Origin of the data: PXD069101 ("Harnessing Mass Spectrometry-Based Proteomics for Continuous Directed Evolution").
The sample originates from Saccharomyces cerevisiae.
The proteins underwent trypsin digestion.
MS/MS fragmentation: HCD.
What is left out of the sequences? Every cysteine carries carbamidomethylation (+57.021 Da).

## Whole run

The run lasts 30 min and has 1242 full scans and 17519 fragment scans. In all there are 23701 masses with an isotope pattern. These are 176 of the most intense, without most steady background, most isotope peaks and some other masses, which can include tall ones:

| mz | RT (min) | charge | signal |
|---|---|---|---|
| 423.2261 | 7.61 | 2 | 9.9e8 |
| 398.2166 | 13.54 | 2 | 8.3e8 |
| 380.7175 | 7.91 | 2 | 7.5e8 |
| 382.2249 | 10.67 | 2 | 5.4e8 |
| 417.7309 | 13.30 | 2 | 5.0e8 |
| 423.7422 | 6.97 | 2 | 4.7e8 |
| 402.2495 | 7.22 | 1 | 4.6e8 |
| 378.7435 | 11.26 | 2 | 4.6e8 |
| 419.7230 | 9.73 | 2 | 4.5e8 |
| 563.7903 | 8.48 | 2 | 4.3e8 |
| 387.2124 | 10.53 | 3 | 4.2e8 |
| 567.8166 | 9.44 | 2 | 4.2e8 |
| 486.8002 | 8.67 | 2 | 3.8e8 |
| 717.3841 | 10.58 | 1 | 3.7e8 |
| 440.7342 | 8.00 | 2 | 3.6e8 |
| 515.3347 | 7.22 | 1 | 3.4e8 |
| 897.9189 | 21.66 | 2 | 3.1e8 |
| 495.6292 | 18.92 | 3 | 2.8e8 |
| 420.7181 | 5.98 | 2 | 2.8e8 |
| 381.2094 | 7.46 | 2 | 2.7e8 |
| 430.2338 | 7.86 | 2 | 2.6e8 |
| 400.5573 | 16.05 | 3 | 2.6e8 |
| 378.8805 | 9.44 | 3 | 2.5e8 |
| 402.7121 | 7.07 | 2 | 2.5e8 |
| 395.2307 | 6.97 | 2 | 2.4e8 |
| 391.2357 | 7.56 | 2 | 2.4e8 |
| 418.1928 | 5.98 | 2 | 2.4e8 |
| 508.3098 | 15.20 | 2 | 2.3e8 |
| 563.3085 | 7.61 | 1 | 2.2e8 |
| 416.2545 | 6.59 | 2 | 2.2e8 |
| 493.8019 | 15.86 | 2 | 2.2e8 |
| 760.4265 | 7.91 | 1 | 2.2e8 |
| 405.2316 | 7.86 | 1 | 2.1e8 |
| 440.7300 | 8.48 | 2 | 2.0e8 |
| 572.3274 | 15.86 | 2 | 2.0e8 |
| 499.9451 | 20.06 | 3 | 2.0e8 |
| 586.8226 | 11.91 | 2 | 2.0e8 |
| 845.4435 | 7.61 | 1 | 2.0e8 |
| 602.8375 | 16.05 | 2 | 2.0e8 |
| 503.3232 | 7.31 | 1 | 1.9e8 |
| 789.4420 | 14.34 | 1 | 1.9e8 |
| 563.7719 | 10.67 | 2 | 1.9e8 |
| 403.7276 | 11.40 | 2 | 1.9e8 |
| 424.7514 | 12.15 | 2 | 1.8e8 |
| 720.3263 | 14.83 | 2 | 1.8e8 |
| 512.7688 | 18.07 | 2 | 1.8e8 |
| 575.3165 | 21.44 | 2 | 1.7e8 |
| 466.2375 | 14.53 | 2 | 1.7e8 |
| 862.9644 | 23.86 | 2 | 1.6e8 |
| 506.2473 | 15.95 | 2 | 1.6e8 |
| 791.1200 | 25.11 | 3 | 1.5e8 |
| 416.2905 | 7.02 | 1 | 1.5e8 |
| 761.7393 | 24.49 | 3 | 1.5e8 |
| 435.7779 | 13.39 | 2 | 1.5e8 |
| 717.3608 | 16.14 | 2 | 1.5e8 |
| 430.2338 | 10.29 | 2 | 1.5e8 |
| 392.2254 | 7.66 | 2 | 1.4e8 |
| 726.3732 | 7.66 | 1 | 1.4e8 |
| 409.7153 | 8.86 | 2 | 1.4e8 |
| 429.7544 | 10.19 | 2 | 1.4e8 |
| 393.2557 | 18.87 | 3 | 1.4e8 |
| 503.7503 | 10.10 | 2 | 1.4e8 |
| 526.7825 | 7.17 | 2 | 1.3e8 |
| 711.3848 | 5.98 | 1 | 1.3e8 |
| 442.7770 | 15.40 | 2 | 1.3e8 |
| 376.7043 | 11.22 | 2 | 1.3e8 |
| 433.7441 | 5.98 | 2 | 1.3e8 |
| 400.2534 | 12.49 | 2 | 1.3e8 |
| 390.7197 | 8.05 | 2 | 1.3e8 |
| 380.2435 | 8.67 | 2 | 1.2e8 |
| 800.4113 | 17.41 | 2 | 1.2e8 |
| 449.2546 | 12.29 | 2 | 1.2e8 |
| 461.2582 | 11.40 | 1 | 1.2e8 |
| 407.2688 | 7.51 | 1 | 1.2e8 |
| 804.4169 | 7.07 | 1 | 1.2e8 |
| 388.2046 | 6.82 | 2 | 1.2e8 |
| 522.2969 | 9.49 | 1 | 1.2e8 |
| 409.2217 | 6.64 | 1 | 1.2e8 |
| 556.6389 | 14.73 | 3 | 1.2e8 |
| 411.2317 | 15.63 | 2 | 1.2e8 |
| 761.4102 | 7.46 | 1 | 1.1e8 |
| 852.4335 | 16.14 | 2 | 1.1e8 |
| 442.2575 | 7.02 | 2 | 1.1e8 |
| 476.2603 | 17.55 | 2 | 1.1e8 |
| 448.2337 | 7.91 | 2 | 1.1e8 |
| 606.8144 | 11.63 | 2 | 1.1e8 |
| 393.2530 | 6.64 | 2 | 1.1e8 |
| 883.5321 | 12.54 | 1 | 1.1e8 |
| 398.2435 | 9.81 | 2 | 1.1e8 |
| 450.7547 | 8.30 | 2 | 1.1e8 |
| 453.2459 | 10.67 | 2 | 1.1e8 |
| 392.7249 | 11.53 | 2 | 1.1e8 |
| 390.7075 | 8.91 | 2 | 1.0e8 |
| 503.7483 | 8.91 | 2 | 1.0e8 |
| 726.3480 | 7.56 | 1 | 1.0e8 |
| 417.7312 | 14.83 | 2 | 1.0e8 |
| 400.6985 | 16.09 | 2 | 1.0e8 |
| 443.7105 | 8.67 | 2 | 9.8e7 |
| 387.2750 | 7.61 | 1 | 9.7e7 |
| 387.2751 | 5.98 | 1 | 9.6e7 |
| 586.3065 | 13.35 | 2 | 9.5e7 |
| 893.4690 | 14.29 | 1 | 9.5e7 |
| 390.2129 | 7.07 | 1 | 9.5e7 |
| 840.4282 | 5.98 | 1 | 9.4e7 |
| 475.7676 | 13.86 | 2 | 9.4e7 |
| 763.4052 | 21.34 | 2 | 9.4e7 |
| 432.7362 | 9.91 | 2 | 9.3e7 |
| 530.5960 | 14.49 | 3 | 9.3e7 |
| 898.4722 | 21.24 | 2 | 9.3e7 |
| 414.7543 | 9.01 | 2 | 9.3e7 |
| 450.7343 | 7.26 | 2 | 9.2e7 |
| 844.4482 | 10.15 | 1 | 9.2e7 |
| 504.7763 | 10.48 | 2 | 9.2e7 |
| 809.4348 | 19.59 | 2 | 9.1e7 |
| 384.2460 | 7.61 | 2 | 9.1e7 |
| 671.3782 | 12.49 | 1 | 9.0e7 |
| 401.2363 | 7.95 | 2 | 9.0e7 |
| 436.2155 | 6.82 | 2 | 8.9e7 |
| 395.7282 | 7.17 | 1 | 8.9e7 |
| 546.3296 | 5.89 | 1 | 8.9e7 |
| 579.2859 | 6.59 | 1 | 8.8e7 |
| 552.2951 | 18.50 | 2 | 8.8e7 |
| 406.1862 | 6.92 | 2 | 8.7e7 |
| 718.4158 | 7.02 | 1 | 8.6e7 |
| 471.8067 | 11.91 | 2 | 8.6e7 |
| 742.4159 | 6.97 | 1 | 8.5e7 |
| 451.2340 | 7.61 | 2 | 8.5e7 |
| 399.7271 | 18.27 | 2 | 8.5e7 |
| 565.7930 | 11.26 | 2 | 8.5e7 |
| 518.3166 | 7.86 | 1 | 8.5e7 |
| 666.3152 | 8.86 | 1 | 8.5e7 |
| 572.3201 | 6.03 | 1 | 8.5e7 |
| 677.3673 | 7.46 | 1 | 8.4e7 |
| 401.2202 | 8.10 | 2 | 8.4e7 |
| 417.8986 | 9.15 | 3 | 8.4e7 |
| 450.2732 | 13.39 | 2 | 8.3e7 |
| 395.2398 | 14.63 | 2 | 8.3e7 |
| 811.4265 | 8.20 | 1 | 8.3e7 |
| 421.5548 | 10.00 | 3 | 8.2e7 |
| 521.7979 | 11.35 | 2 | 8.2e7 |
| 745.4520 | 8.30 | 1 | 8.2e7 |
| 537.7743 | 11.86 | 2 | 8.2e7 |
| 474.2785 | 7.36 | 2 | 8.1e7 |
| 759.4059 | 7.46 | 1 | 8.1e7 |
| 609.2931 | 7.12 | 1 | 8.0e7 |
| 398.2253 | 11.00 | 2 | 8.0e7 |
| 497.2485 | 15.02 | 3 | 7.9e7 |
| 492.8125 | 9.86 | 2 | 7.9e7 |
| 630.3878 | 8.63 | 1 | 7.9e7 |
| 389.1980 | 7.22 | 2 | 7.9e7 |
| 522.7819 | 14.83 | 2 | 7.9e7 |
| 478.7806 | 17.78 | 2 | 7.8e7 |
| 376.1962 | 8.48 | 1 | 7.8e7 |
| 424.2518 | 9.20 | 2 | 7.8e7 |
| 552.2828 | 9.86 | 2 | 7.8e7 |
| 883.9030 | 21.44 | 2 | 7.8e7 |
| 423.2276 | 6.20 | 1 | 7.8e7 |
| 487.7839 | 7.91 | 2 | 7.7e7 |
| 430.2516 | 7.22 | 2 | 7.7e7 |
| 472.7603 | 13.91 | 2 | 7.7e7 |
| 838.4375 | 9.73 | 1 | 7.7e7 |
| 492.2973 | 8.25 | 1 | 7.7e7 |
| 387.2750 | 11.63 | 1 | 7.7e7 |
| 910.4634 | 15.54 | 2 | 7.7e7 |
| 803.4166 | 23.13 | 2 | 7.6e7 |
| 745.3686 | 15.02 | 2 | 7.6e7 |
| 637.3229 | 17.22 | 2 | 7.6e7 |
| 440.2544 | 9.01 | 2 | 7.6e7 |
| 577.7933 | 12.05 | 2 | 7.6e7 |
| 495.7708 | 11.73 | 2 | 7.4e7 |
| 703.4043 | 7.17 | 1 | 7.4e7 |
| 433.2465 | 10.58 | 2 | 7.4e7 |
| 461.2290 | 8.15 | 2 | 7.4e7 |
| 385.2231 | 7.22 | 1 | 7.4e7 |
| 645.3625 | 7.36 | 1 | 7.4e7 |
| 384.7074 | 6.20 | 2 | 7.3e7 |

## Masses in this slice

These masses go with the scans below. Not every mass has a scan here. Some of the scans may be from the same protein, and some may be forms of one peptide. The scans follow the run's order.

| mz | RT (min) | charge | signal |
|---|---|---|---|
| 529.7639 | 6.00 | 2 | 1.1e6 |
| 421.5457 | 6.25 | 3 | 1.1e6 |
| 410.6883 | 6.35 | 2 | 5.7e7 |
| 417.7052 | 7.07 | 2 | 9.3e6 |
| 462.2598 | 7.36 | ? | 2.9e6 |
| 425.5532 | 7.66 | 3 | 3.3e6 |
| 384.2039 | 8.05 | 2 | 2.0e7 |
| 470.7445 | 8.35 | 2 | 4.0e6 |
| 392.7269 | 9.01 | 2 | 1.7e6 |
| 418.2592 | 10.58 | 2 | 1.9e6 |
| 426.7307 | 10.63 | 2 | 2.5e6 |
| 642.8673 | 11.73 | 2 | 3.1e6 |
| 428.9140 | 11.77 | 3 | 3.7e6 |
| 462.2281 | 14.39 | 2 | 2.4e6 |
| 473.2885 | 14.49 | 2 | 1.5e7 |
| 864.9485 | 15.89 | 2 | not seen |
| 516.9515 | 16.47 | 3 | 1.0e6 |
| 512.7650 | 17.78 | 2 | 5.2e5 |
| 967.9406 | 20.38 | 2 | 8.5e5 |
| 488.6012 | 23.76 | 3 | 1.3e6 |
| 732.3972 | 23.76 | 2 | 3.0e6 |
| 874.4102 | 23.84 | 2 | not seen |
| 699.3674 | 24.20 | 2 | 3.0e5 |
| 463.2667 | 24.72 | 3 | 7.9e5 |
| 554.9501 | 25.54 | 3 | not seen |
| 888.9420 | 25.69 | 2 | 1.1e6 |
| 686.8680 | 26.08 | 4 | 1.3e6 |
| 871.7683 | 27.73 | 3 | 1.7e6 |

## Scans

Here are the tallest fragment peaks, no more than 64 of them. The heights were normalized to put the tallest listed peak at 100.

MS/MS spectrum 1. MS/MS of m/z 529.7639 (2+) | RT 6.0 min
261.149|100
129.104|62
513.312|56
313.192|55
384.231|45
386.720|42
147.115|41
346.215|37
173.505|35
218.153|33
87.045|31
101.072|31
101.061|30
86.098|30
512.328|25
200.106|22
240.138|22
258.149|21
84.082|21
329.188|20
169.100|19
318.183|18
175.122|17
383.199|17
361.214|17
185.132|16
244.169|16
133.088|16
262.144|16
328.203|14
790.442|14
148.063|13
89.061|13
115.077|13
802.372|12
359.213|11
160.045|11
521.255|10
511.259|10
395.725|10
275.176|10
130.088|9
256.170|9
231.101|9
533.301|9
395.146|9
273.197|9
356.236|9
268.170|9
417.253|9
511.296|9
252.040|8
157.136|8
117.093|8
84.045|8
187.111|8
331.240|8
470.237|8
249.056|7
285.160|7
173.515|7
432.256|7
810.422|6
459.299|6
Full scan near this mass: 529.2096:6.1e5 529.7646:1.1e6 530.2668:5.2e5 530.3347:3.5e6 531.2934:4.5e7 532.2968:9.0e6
Call: VSTQHEKET, 0.90
Protein: Plasma membrane ATPase 1 (PMA1, P05030)
Identified fragments: 187.111: b(2); 810.422: b(7); 470.237: b(8)²⁺; 231.101: y(2)-H2O; 169.100: b(2)-H2O; 521.255: parent-NH3²⁺; 84.045: imm. E-H2O; 84.082: imm. K-NH3; 101.072: imm. Q

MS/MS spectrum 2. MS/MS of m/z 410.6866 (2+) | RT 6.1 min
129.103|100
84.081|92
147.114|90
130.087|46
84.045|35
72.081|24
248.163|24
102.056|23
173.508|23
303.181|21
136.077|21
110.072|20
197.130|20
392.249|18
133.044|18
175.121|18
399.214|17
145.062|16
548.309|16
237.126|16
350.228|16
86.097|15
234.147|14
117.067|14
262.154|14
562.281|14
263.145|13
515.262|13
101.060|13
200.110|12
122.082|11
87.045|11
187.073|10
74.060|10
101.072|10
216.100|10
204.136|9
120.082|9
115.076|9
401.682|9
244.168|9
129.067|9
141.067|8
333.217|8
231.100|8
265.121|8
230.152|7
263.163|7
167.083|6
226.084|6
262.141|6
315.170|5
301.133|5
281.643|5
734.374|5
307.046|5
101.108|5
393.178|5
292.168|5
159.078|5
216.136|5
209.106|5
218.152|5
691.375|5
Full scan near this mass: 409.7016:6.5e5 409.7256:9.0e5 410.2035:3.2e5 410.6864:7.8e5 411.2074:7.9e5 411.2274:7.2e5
Call: none found

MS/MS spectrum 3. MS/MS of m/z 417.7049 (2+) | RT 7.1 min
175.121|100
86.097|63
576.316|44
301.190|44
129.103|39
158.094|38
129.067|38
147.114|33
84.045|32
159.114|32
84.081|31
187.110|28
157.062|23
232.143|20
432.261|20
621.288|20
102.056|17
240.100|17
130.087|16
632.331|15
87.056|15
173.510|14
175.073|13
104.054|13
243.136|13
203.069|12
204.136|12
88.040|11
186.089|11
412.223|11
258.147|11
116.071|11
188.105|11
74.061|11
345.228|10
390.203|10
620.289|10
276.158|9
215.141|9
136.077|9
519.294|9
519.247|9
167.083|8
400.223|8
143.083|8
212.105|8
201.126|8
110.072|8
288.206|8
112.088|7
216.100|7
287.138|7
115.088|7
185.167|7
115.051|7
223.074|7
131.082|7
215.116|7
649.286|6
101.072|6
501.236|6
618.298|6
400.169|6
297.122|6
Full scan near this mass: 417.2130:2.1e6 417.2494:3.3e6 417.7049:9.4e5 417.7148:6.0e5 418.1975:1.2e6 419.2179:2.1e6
Call: unidentified

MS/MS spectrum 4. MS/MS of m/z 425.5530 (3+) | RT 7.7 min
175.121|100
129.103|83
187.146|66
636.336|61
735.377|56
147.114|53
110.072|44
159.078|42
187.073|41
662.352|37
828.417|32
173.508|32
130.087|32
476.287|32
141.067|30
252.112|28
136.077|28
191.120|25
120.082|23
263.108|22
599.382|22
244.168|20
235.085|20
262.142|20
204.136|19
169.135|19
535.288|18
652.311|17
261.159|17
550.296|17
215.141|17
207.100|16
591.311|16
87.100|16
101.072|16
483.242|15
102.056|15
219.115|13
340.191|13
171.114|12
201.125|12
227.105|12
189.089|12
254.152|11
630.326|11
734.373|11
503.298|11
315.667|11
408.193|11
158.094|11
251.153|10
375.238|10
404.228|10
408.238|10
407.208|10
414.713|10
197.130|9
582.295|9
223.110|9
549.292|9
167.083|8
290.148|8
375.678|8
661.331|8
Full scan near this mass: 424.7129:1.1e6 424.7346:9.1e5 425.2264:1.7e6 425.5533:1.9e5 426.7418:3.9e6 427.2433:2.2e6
Call: none found

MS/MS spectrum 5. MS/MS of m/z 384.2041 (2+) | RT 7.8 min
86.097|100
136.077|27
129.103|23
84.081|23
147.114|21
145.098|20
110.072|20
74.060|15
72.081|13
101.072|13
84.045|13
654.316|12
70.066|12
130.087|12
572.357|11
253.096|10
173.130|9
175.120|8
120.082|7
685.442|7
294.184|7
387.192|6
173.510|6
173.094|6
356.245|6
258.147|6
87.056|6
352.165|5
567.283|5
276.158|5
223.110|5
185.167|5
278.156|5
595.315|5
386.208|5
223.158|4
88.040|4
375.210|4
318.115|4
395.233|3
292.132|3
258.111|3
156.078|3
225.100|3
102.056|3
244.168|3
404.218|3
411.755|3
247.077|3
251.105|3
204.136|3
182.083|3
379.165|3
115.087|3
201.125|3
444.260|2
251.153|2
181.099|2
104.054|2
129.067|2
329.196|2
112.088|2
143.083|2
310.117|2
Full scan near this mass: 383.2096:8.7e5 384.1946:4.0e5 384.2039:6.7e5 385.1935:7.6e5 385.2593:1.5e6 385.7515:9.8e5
Call: TAAETFK, 0.55 or anything else, 0.45
Protein: Large ribosomal subunit protein eL8A (RPL8A, P17076) (or a close relative), if the peptide is right
Identified fragments: 147.114: y(1); 294.184: y(2); 395.233: y(3); 595.315: y(5); 173.094: b(2); 129.103: y(1)-H2O; 130.087: y(1)-NH3; 74.060: a(1); 145.098: a(2); 84.045: imm. E-H2O; 84.081: imm. K-NH3; 102.056: imm. E; 120.082: imm. F

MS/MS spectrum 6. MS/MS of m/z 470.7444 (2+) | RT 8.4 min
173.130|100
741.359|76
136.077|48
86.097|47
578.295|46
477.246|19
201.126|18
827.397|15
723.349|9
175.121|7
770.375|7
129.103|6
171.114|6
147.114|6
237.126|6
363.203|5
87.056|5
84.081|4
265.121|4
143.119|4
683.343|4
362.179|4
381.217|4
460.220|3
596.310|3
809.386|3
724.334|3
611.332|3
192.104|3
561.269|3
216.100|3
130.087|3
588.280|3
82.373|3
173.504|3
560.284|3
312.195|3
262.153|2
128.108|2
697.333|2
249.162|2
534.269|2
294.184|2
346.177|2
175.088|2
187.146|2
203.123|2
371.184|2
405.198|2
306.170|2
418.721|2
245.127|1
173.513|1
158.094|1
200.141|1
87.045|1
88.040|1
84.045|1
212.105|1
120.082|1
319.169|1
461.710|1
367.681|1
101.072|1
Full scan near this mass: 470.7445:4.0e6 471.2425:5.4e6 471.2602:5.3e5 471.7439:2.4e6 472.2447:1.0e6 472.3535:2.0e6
Call: LGSSSQSFK, 0.99
Protein: Diphthine methyl ester synthase (DPH5, P32469)
Identified fragments: 147.114: y(1); 294.184: y(2); 381.217: y(3); 596.310: y(5); 683.343: y(6); 770.375: y(7); 827.397: y(8); 171.114: b(2); 129.103: y(1)-H2O; 130.087: y(1)-NH3; 363.203: y(3)-H2O; 578.295: y(5)-H2O; 809.386: y(8)-H2O; 405.198: y(8)-H2O²⁺; 143.119: a(2); 84.045: imm. Q-NH3; 84.081: imm. K-NH3; 86.097: imm. L/I; 101.072: imm. Q; 120.082: imm. F

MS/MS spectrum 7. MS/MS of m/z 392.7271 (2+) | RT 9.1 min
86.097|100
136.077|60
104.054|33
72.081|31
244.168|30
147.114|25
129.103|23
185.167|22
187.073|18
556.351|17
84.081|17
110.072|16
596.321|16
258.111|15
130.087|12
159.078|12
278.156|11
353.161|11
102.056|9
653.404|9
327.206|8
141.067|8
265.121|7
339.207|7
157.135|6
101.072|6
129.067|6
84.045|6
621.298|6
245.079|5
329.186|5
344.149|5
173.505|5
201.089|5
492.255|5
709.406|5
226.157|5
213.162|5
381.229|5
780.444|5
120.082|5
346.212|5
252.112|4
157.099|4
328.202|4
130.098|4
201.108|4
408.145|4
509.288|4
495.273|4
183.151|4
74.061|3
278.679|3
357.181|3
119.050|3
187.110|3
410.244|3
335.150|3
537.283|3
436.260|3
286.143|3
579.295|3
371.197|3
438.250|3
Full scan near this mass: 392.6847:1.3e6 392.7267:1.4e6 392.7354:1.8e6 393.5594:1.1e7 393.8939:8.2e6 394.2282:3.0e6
Call: MPPIQAK, 0.95
Protein: Eukaryotic translation initiation factor 5 (TIF5, P38431)
Identified fragments: 147.114: y(1); 346.212: y(3); 556.351: y(5); 278.679: y(5)²⁺; 653.404: y(6); 327.206: y(6)²⁺; 129.103: y(1)-H2O; 130.087: y(1)-NH3; 328.202: y(3)-H2O; 329.186: y(3)-NH3; 201.108: a(2); 339.207: PIQ internal; 410.244: PIQA internal; 436.260: PPIQ internal; 84.045: imm. Q-NH3; 84.081: imm. K-NH3; 86.097: imm. L/I; 101.072: imm. Q; 104.054: imm. M

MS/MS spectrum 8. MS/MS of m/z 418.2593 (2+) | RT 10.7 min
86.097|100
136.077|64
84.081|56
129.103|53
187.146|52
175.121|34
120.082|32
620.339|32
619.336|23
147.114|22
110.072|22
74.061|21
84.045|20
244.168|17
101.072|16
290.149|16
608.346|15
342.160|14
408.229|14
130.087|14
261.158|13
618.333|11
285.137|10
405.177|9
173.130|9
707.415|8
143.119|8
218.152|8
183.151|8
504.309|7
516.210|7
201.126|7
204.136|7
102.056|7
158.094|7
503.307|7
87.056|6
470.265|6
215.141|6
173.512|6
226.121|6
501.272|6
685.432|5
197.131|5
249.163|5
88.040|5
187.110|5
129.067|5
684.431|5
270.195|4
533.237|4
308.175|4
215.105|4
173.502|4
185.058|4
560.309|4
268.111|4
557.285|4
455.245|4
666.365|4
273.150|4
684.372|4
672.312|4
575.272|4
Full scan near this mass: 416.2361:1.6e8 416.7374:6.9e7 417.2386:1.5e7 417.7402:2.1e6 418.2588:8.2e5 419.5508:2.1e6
Call: KVSIFGGK, 0.99
Protein: Glycogen phosphorylase (GPH1, P06738)
Identified fragments: 147.114: y(1); 204.136: y(2); 261.158: y(3); 408.229: y(4); 608.346: y(6); 707.415: y(7); 129.103: y(1)-H2O; 130.087: y(1)-NH3; 187.110: y(2)-NH3; 84.081: imm. K-NH3; 86.097: imm. L/I; 120.082: imm. F

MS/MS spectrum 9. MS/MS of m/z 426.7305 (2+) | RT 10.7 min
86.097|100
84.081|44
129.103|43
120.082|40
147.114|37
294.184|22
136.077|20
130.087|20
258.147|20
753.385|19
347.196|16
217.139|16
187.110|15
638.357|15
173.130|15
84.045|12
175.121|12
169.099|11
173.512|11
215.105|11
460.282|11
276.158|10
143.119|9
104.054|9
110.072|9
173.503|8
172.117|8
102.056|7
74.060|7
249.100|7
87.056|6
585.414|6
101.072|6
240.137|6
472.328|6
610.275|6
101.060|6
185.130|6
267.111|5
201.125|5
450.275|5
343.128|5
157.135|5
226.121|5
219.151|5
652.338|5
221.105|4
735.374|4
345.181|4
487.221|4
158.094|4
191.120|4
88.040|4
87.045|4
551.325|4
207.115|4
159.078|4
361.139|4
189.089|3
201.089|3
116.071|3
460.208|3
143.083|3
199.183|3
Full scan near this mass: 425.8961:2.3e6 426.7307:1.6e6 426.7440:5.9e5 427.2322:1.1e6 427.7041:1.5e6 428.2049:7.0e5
Call: VDSTGVFK, 0.99
Protein: Glyceraldehyde-3-phosphate dehydrogenase 1 (TDH1, P00360)
Identified fragments: 147.114: y(1); 294.184: y(2); 450.275: y(4); 551.325: y(5); 638.357: y(6); 753.385: y(7); 215.105: b(2); 460.208: b(5); 129.103: y(1)-H2O; 130.087: y(1)-NH3; 735.374: y(7)-H2O; 187.110: a(2); 240.137: TGV-H2O internal; 258.147: TGV internal; 345.181: STGV internal; 361.139: DSTG internal; 74.060: imm. T; 84.081: imm. K-NH3; 88.040: imm. D; 120.082: imm. F

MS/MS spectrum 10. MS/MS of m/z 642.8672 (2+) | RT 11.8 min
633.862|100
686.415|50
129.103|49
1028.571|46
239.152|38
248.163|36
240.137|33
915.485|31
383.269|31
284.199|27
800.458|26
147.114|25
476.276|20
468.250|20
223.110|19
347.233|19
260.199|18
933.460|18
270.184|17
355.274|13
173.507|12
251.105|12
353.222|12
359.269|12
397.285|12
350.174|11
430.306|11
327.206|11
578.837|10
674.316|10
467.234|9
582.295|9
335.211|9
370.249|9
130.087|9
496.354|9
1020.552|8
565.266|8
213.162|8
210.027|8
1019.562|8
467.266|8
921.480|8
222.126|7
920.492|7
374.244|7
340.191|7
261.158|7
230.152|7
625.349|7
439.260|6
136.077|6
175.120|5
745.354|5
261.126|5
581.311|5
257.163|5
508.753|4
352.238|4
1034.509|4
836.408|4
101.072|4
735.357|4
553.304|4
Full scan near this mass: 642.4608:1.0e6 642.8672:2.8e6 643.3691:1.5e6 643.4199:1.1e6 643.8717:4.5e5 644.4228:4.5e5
Call: QKLDNPIEVTK, 0.99
Protein: Glycine--tRNA ligase 1, mitochondrial (GRS1, P38088)
Identified fragments: 147.114: y(1); 248.163: y(2); 347.233: y(3); 476.276: y(4); 686.415: y(6); 800.458: y(7); 915.485: y(8); 1028.571: y(9); 578.837: y(10)²⁺; 257.163: b(2); 370.249: b(3); 129.103: y(1)-H2O; 130.087: y(1)-NH3; 230.152: y(2)-H2O; 239.152: b(2)-H2O; 240.137: b(2)-NH3; 352.238: b(3)-H2O; 353.222: b(3)-NH3; 467.266: b(4)-H2O; 468.250: b(4)-NH3; 581.311: b(5)-H2O; 582.295: b(5)-NH3; 920.492: b(8)-H2O; 921.480: b(8)-NH3; 1019.562: b(9)-H2O; 1020.552: b(9)-NH3; 101.072: a(1); 633.862: parent-H2O²⁺; 340.191: PIE internal; 439.260: PIEV internal

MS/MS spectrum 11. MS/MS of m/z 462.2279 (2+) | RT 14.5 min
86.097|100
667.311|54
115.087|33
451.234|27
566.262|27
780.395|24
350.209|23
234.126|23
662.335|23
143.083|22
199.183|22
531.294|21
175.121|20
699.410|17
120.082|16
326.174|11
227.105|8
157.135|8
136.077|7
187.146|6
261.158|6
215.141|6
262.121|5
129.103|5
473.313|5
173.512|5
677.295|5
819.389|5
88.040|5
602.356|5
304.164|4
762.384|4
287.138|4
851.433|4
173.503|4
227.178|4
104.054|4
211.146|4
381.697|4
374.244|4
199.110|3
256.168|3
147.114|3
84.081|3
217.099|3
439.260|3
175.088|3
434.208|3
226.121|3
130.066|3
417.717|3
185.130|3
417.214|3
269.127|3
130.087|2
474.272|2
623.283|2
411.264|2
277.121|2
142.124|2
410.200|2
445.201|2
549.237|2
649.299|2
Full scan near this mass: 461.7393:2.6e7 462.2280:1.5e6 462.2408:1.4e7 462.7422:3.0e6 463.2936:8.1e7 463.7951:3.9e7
Call: NFMGGIER, 0.99
Protein: Eukaryotic translation initiation factor 5 (TIF5, P38431)
Identified fragments: 175.121: y(1); 304.164: y(2); 474.272: y(4); 531.294: y(5); 662.335: y(6); 262.121: b(2); 287.138: y(2)-NH3; 234.126: a(2); 86.097: imm. L/I; 104.054: imm. M; 120.082: imm. F

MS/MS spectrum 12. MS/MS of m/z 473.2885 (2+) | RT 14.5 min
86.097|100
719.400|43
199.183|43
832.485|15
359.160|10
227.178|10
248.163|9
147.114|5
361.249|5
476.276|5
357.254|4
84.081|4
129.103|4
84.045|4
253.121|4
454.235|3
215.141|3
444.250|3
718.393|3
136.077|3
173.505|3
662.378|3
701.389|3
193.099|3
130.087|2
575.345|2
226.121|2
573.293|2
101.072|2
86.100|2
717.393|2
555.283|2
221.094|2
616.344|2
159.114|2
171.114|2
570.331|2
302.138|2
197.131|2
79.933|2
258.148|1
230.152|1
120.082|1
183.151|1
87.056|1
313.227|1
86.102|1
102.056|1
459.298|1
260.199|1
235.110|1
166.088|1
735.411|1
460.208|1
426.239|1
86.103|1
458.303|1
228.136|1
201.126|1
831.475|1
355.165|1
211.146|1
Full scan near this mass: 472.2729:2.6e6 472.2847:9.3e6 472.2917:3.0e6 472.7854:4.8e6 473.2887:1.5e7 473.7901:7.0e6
Call: ILGSVDITK, 0.99
Protein: Aspartokinase (HOM3, P10869)
Identified fragments: 147.114: y(1); 248.163: y(2); 361.249: y(3); 476.276: y(4); 575.345: y(5); 662.378: y(6); 719.400: y(7); 832.485: y(8); 227.178: b(2); 129.103: y(1)-H2O; 130.087: y(1)-NH3; 230.152: y(2)-H2O; 701.389: y(7)-H2O; 199.183: a(2); 171.114: LG internal; 197.131: IT-H2O internal; 215.141: IT internal; 258.148: LGS internal; 302.138: SVD internal; 359.160: GSVD internal; 84.081: imm. K-NH3; 86.097: imm. L/I

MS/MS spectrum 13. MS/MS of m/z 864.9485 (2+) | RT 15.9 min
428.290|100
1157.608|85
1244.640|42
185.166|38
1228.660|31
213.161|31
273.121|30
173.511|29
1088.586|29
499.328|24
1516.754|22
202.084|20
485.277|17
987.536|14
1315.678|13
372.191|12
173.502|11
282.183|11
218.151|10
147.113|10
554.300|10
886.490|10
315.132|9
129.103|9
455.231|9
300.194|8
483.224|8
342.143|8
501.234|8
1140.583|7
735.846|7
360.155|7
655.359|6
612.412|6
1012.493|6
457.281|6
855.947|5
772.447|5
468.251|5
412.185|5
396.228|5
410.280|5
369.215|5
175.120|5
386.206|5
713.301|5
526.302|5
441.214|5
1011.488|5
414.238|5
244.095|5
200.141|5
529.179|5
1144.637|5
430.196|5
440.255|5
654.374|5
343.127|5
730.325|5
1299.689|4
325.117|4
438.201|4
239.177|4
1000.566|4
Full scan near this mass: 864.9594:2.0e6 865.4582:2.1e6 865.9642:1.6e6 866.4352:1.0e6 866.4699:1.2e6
Call: APSSSAPMFVVGVNHTK, 0.85 or anything else, 0.15
Protein: Glyceraldehyde-3-phosphate dehydrogenase 1 (TDH1, P00360)
Identified fragments: 147.113: y(1); 655.359: y(6); 1000.566: y(9); 1228.660: y(11); 1299.689: y(12); 430.196: b(5); 501.234: b(6); 129.103: y(1)-H2O; 412.185: b(5)-H2O; 483.224: b(6)-H2O; 855.947: parent-H2O²⁺

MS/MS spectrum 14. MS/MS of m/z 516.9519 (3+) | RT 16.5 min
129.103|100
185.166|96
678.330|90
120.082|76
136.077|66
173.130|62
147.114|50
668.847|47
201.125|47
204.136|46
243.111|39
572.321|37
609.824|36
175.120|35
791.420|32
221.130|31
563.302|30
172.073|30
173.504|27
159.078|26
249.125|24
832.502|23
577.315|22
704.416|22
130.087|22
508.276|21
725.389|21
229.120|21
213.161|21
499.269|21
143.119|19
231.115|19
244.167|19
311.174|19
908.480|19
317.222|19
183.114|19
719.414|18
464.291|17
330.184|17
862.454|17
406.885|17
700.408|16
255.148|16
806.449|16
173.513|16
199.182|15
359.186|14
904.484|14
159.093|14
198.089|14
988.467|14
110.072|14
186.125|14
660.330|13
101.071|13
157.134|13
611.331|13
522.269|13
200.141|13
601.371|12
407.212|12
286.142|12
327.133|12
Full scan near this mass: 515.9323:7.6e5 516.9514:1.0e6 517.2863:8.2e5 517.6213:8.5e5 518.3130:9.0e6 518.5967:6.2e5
Call: VIDANKDESIFIGK, 0.99
Protein: Adenylyl cyclase-associated protein (SRV2, P17555)
Identified fragments: 147.114: y(1); 204.136: y(2); 317.222: y(3); 464.291: y(4); 908.480: y(8); 611.331: y(11)²⁺; 668.847: y(12)²⁺; 725.389: y(13)²⁺; 213.161: b(2); 129.103: y(1)-H2O; 130.087: y(1)-NH3; 186.125: y(2)-H2O; 660.330: y(12)-NH3²⁺; 185.166: a(2); 120.082: imm. F

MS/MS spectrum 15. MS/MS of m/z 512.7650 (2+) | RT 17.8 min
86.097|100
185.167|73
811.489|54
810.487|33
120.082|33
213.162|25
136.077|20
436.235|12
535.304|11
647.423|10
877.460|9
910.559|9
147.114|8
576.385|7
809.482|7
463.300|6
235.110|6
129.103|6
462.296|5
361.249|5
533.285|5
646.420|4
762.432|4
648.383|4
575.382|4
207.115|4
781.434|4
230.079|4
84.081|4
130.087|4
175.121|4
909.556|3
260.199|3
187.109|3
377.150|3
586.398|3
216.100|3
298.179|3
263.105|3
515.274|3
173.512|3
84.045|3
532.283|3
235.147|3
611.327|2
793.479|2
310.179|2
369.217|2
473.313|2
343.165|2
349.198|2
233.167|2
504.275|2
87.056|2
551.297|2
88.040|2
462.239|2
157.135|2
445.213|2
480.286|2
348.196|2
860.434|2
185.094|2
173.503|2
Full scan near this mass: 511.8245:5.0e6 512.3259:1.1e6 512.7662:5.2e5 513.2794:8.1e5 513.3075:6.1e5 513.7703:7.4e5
Call: NEGIMGLYK, 0.99
Protein: Mitochondrial 2-oxodicarboxylate carrier 2 (ODC2, Q99297)
Identified fragments: 147.114: y(1); 310.179: y(2); 480.286: y(4); 611.327: y(5); 781.434: y(7); 129.103: y(1)-H2O; 130.087: y(1)-NH3; 87.056: a(1); 216.100: a(2); 84.045: imm. E-H2O; 84.081: imm. K-NH3; 86.097: imm. L/I; 136.077: imm. Y

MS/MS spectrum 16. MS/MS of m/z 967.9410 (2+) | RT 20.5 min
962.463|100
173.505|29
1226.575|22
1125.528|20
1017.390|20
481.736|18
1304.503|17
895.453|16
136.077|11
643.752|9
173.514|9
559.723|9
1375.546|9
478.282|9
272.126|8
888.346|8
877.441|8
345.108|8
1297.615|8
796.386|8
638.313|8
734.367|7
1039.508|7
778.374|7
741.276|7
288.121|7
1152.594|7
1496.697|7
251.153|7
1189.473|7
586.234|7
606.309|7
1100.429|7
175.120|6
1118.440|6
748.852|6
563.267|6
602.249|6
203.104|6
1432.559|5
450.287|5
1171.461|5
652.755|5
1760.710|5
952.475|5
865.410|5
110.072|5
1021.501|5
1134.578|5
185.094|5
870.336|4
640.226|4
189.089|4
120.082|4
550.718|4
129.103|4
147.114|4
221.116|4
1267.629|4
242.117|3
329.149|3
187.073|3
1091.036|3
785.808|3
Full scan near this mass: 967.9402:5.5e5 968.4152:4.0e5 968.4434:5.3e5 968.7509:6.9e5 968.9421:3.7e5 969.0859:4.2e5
Call: HLNICGTVGSIDNDMSTT, 0.99
Protein: ATP-dependent 6-phosphofructokinase subunit beta (PFK2, P16862)
Identified fragments: 221.116: y(2); 251.153: b(2); 478.282: b(4); 638.313: b(5); 796.386: b(7); 895.453: b(8); 952.475: b(9); 1039.508: b(10); 1152.594: b(11); 1267.629: b(12); 1496.697: b(14); 748.852: b(14)²⁺; 203.104: y(2)-H2O; 778.374: b(7)-H2O; 877.441: b(8)-H2O; 1021.501: b(10)-H2O; 1134.578: b(11)-H2O; 450.287: a(4); 345.108: DND internal; 110.072: imm. H

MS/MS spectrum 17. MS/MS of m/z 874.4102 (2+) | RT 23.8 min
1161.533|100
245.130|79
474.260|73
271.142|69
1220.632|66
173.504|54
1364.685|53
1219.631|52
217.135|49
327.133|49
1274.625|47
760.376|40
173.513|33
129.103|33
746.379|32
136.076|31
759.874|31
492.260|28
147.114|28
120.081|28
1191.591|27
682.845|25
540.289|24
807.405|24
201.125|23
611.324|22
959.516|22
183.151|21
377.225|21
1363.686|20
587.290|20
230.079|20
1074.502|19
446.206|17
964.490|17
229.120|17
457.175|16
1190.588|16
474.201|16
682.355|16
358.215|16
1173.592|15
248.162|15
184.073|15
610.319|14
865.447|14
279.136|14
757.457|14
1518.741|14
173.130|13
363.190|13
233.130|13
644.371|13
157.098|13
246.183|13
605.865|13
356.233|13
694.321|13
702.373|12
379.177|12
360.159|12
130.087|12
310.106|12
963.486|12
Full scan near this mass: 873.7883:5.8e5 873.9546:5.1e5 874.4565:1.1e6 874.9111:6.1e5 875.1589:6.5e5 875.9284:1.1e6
Call: NDPFISNDYAAYMVK, 0.99
Protein: Glyceraldehyde-3-phosphate dehydrogenase 1 (TDH1, P00360)
Identified fragments: 147.114: y(1); 246.183: y(2); 377.225: y(3); 540.289: y(4); 611.324: y(5); 1074.502: y(9); 1161.533: y(10); 1274.625: y(11); 1518.741: y(13); 759.874: y(13)²⁺; 230.079: b(2); 327.133: b(3); 474.201: b(4); 587.290: b(5); 129.103: y(1)-H2O; 130.087: y(1)-NH3; 310.106: b(3)-NH3; 457.175: b(4)-NH3; 446.206: a(4); 358.215: PFI internal; 360.159: DPF internal; 120.081: imm. F; 136.076: imm. Y; 760.376: y(13)²⁺ isotope

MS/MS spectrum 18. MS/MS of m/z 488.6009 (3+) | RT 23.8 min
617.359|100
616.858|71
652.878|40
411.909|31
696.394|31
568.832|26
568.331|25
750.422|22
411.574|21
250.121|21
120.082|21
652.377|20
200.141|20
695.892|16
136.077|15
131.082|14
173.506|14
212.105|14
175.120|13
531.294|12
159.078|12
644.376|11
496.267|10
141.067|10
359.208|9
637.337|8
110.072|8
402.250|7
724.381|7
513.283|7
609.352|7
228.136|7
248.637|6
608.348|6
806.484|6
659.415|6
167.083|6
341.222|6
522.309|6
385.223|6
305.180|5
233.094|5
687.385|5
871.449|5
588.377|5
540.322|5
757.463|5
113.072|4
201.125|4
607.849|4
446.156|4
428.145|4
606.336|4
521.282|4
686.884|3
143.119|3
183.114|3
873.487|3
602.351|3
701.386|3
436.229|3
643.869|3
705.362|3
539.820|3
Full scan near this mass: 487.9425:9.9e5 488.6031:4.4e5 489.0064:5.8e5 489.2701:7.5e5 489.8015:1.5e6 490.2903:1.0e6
Call: SGADDIVFATVQLK, 0.90
Protein: Uncharacterized protein YMR315W (YMR315W, Q04869)
Identified fragments: 588.377: y(5); 659.415: y(6); 806.484: y(7); 446.156: b(5); 428.145: b(5)-H2O; 120.082: imm. F

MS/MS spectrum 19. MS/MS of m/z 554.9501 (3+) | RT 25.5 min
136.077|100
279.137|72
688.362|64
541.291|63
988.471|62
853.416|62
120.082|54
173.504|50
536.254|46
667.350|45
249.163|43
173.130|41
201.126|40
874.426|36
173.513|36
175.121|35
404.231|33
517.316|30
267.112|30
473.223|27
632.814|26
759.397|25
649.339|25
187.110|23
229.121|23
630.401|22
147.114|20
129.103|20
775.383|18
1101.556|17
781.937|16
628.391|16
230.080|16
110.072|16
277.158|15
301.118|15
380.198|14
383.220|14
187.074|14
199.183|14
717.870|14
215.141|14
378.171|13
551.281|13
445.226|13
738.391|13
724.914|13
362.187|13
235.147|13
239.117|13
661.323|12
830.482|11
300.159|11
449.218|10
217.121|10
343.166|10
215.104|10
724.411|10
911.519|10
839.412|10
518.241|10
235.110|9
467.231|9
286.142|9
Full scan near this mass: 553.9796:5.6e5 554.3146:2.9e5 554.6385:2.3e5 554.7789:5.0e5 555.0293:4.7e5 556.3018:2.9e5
Call: LADVYINDAFGTAHR, 0.95
Protein: Phosphoglycerate kinase (PGK1, P00560)
Identified fragments: 175.121: y(1); 383.220: y(3); 541.291: y(5); 688.362: y(6); 759.397: y(7); 874.426: y(8); 988.471: y(9); 1101.556: y(10); 551.281: y(10)²⁺; 632.814: y(11)²⁺; 775.383: y(14)²⁺; 300.159: b(3); 286.142: ADV internal; 301.118: NDA internal; 343.166: IND internal; 378.171: DVY internal; 110.072: imm. H; 120.082: imm. F; 136.077: imm. Y

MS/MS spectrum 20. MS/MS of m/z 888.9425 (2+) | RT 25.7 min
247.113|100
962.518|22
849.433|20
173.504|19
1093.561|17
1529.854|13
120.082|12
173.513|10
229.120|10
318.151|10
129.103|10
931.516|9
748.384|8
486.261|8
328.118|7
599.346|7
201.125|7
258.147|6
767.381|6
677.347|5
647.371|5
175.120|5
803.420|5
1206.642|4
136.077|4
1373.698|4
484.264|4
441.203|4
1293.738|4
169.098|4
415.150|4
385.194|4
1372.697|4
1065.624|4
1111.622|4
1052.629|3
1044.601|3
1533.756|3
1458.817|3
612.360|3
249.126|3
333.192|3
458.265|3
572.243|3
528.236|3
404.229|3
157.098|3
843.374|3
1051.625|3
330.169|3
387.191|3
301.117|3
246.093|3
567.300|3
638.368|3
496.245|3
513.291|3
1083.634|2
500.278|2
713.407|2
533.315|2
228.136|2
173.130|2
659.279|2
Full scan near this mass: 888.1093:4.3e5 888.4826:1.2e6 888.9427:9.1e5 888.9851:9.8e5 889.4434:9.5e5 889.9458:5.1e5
Call: GVSPDDLMLTACLAASR, 0.99
Protein: Plasma membrane ATPase 1 (PMA1, P05030) (or a close relative)
Identified fragments: 175.120: y(1); 333.192: y(3); 404.229: y(4); 677.347: y(6); 748.384: y(7); 849.433: y(8); 962.518: y(9); 1093.561: y(10); 1206.642: y(11); 1533.756: y(14); 767.381: y(14)²⁺; 157.098: b(2); 129.103: a(2); 328.118: PDD internal; 415.150: SPDD internal; 441.203: PDDL internal; 572.243: PDDLM internal

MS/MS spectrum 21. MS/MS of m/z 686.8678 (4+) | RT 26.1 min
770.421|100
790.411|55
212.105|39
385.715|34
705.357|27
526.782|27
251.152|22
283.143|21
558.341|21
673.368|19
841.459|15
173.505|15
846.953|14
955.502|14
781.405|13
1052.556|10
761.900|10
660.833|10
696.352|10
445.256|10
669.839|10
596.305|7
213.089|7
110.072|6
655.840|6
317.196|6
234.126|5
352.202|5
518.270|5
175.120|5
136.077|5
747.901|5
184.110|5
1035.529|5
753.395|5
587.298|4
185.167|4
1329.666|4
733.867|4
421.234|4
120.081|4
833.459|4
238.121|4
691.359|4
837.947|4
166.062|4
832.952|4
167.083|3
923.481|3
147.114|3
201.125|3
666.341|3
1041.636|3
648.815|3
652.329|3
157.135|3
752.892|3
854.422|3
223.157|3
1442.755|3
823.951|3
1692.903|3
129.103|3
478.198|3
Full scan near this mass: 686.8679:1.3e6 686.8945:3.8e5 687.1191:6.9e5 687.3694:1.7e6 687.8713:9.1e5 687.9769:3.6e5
Call: LHTAGWTSLHSFAIGLPNAPDLQAAR, 0.99
Protein: Asparagine synthetase [glutamine-hydrolyzing] 1 (ASN1, P49089)
Identified fragments: 175.120: y(1); 317.196: y(3); 445.256: y(4); 558.341: y(5); 673.368: y(6); 770.421: y(7); 385.715: y(7)²⁺; 841.459: y(8); 421.234: y(8)²⁺; 955.502: y(9); 1052.556: y(10); 526.782: y(10)²⁺; 251.152: b(2); 352.202: b(3); 666.341: b(6); 854.422: b(8); 596.305: b(11)²⁺; 669.839: b(12)²⁺; 705.357: b(13)²⁺; 761.900: b(14)²⁺; 790.411: b(15)²⁺; 1692.903: b(16); 846.953: b(16)²⁺; 753.395: y(7)-NH3; 1035.529: y(10)-NH3; 518.270: y(10)-NH3²⁺; 587.298: b(11)-H2O²⁺; 660.833: b(12)-H2O²⁺; 696.352: b(13)-H2O²⁺; 752.892: b(14)-H2O²⁺; 781.405: b(15)-H2O²⁺; 837.947: b(16)-H2O²⁺; 223.157: a(2); 184.110: PN-CO internal; 201.125: SL internal; 212.105: PN internal; 213.089: PD internal; 283.143: PNA internal; 110.072: imm. H; 120.081: imm. F

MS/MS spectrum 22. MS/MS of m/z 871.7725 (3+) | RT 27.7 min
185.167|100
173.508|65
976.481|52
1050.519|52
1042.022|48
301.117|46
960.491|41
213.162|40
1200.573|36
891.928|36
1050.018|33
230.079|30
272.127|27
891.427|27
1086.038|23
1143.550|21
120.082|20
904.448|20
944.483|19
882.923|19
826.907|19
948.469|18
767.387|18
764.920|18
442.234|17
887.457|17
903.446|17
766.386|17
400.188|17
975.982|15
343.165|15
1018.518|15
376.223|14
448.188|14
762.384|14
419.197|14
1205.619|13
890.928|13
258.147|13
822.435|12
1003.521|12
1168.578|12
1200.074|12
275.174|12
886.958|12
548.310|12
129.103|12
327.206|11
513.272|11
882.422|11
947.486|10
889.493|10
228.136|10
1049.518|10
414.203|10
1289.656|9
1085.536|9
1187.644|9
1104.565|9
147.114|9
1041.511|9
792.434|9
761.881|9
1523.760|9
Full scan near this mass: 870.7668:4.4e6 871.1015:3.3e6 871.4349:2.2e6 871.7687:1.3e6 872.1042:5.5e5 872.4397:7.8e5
Call: unidentified

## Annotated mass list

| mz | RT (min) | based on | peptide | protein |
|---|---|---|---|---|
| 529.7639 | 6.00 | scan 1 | VSTQHEKET | PMA1 |
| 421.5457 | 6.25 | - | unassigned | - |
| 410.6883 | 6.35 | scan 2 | unassigned | - |
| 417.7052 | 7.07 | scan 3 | unassigned | - |
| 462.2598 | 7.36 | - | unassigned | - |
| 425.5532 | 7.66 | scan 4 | unassigned | - |
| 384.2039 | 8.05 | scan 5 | TAAETFK (uncertain) | RPL8A (or a close relative), if the peptide is right |
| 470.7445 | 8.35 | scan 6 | LGSSSQSFK | DPH5 |
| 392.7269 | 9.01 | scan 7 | MPPIQAK | TIF5 |
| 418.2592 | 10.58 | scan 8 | KVSIFGGK | GPH1 |
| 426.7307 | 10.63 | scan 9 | VDSTGVFK | TDH1 |
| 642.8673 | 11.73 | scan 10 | QKLDNPIEVTK | GRS1 |
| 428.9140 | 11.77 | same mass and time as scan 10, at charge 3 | QKLDNPIEVTK | GRS1 |
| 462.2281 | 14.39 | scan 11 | NFMGGIER | TIF5 |
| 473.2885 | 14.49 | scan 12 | ILGSVDITK | HOM3 |
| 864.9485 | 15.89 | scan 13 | APSSSAPMFVVGVNHTK | TDH1 |
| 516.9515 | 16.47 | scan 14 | VIDANKDESIFIGK | SRV2 |
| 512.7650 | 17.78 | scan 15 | NEGIMGLYK | ODC2 |
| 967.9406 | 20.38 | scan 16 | HLNICGTVGSIDNDMSTT | PFK2 |
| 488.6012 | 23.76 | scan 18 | SGADDIVFATVQLK | YMR315W |
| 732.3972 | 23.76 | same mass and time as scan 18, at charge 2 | SGADDIVFATVQLK | YMR315W |
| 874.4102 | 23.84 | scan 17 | NDPFISNDYAAYMVK | TDH1 |
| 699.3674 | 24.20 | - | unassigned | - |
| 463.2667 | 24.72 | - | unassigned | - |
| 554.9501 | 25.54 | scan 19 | LADVYINDAFGTAHR | PGK1 |
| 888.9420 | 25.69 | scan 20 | GVSPDDLMLTACLAASR | PMA1 (or a close relative) |
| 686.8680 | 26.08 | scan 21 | LHTAGWTSLHSFAIGLPNAPDLQAAR | ASN1 |
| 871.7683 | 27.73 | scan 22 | unassigned | - |

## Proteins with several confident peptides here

- Scans 1 and 20: 2 peptides of Plasma membrane ATPase 1 (PMA1, P05030). These scans cover residues 398-414 and 910-918 of its 918 residues. 1 of the peptides could also come from a close relative.
- Scans 7 and 11: 2 peptides of Eukaryotic translation initiation factor 5 (TIF5, P38431). These scans cover residues 18-24 and 323-330 of its 405 residues.
- Scans 9, 13 and 17: 3 peptides of Glyceraldehyde-3-phosphate dehydrogenase 1 (TDH1, P00360). These scans cover residues 32-46, 94-101 and 121-137 of its 332 residues.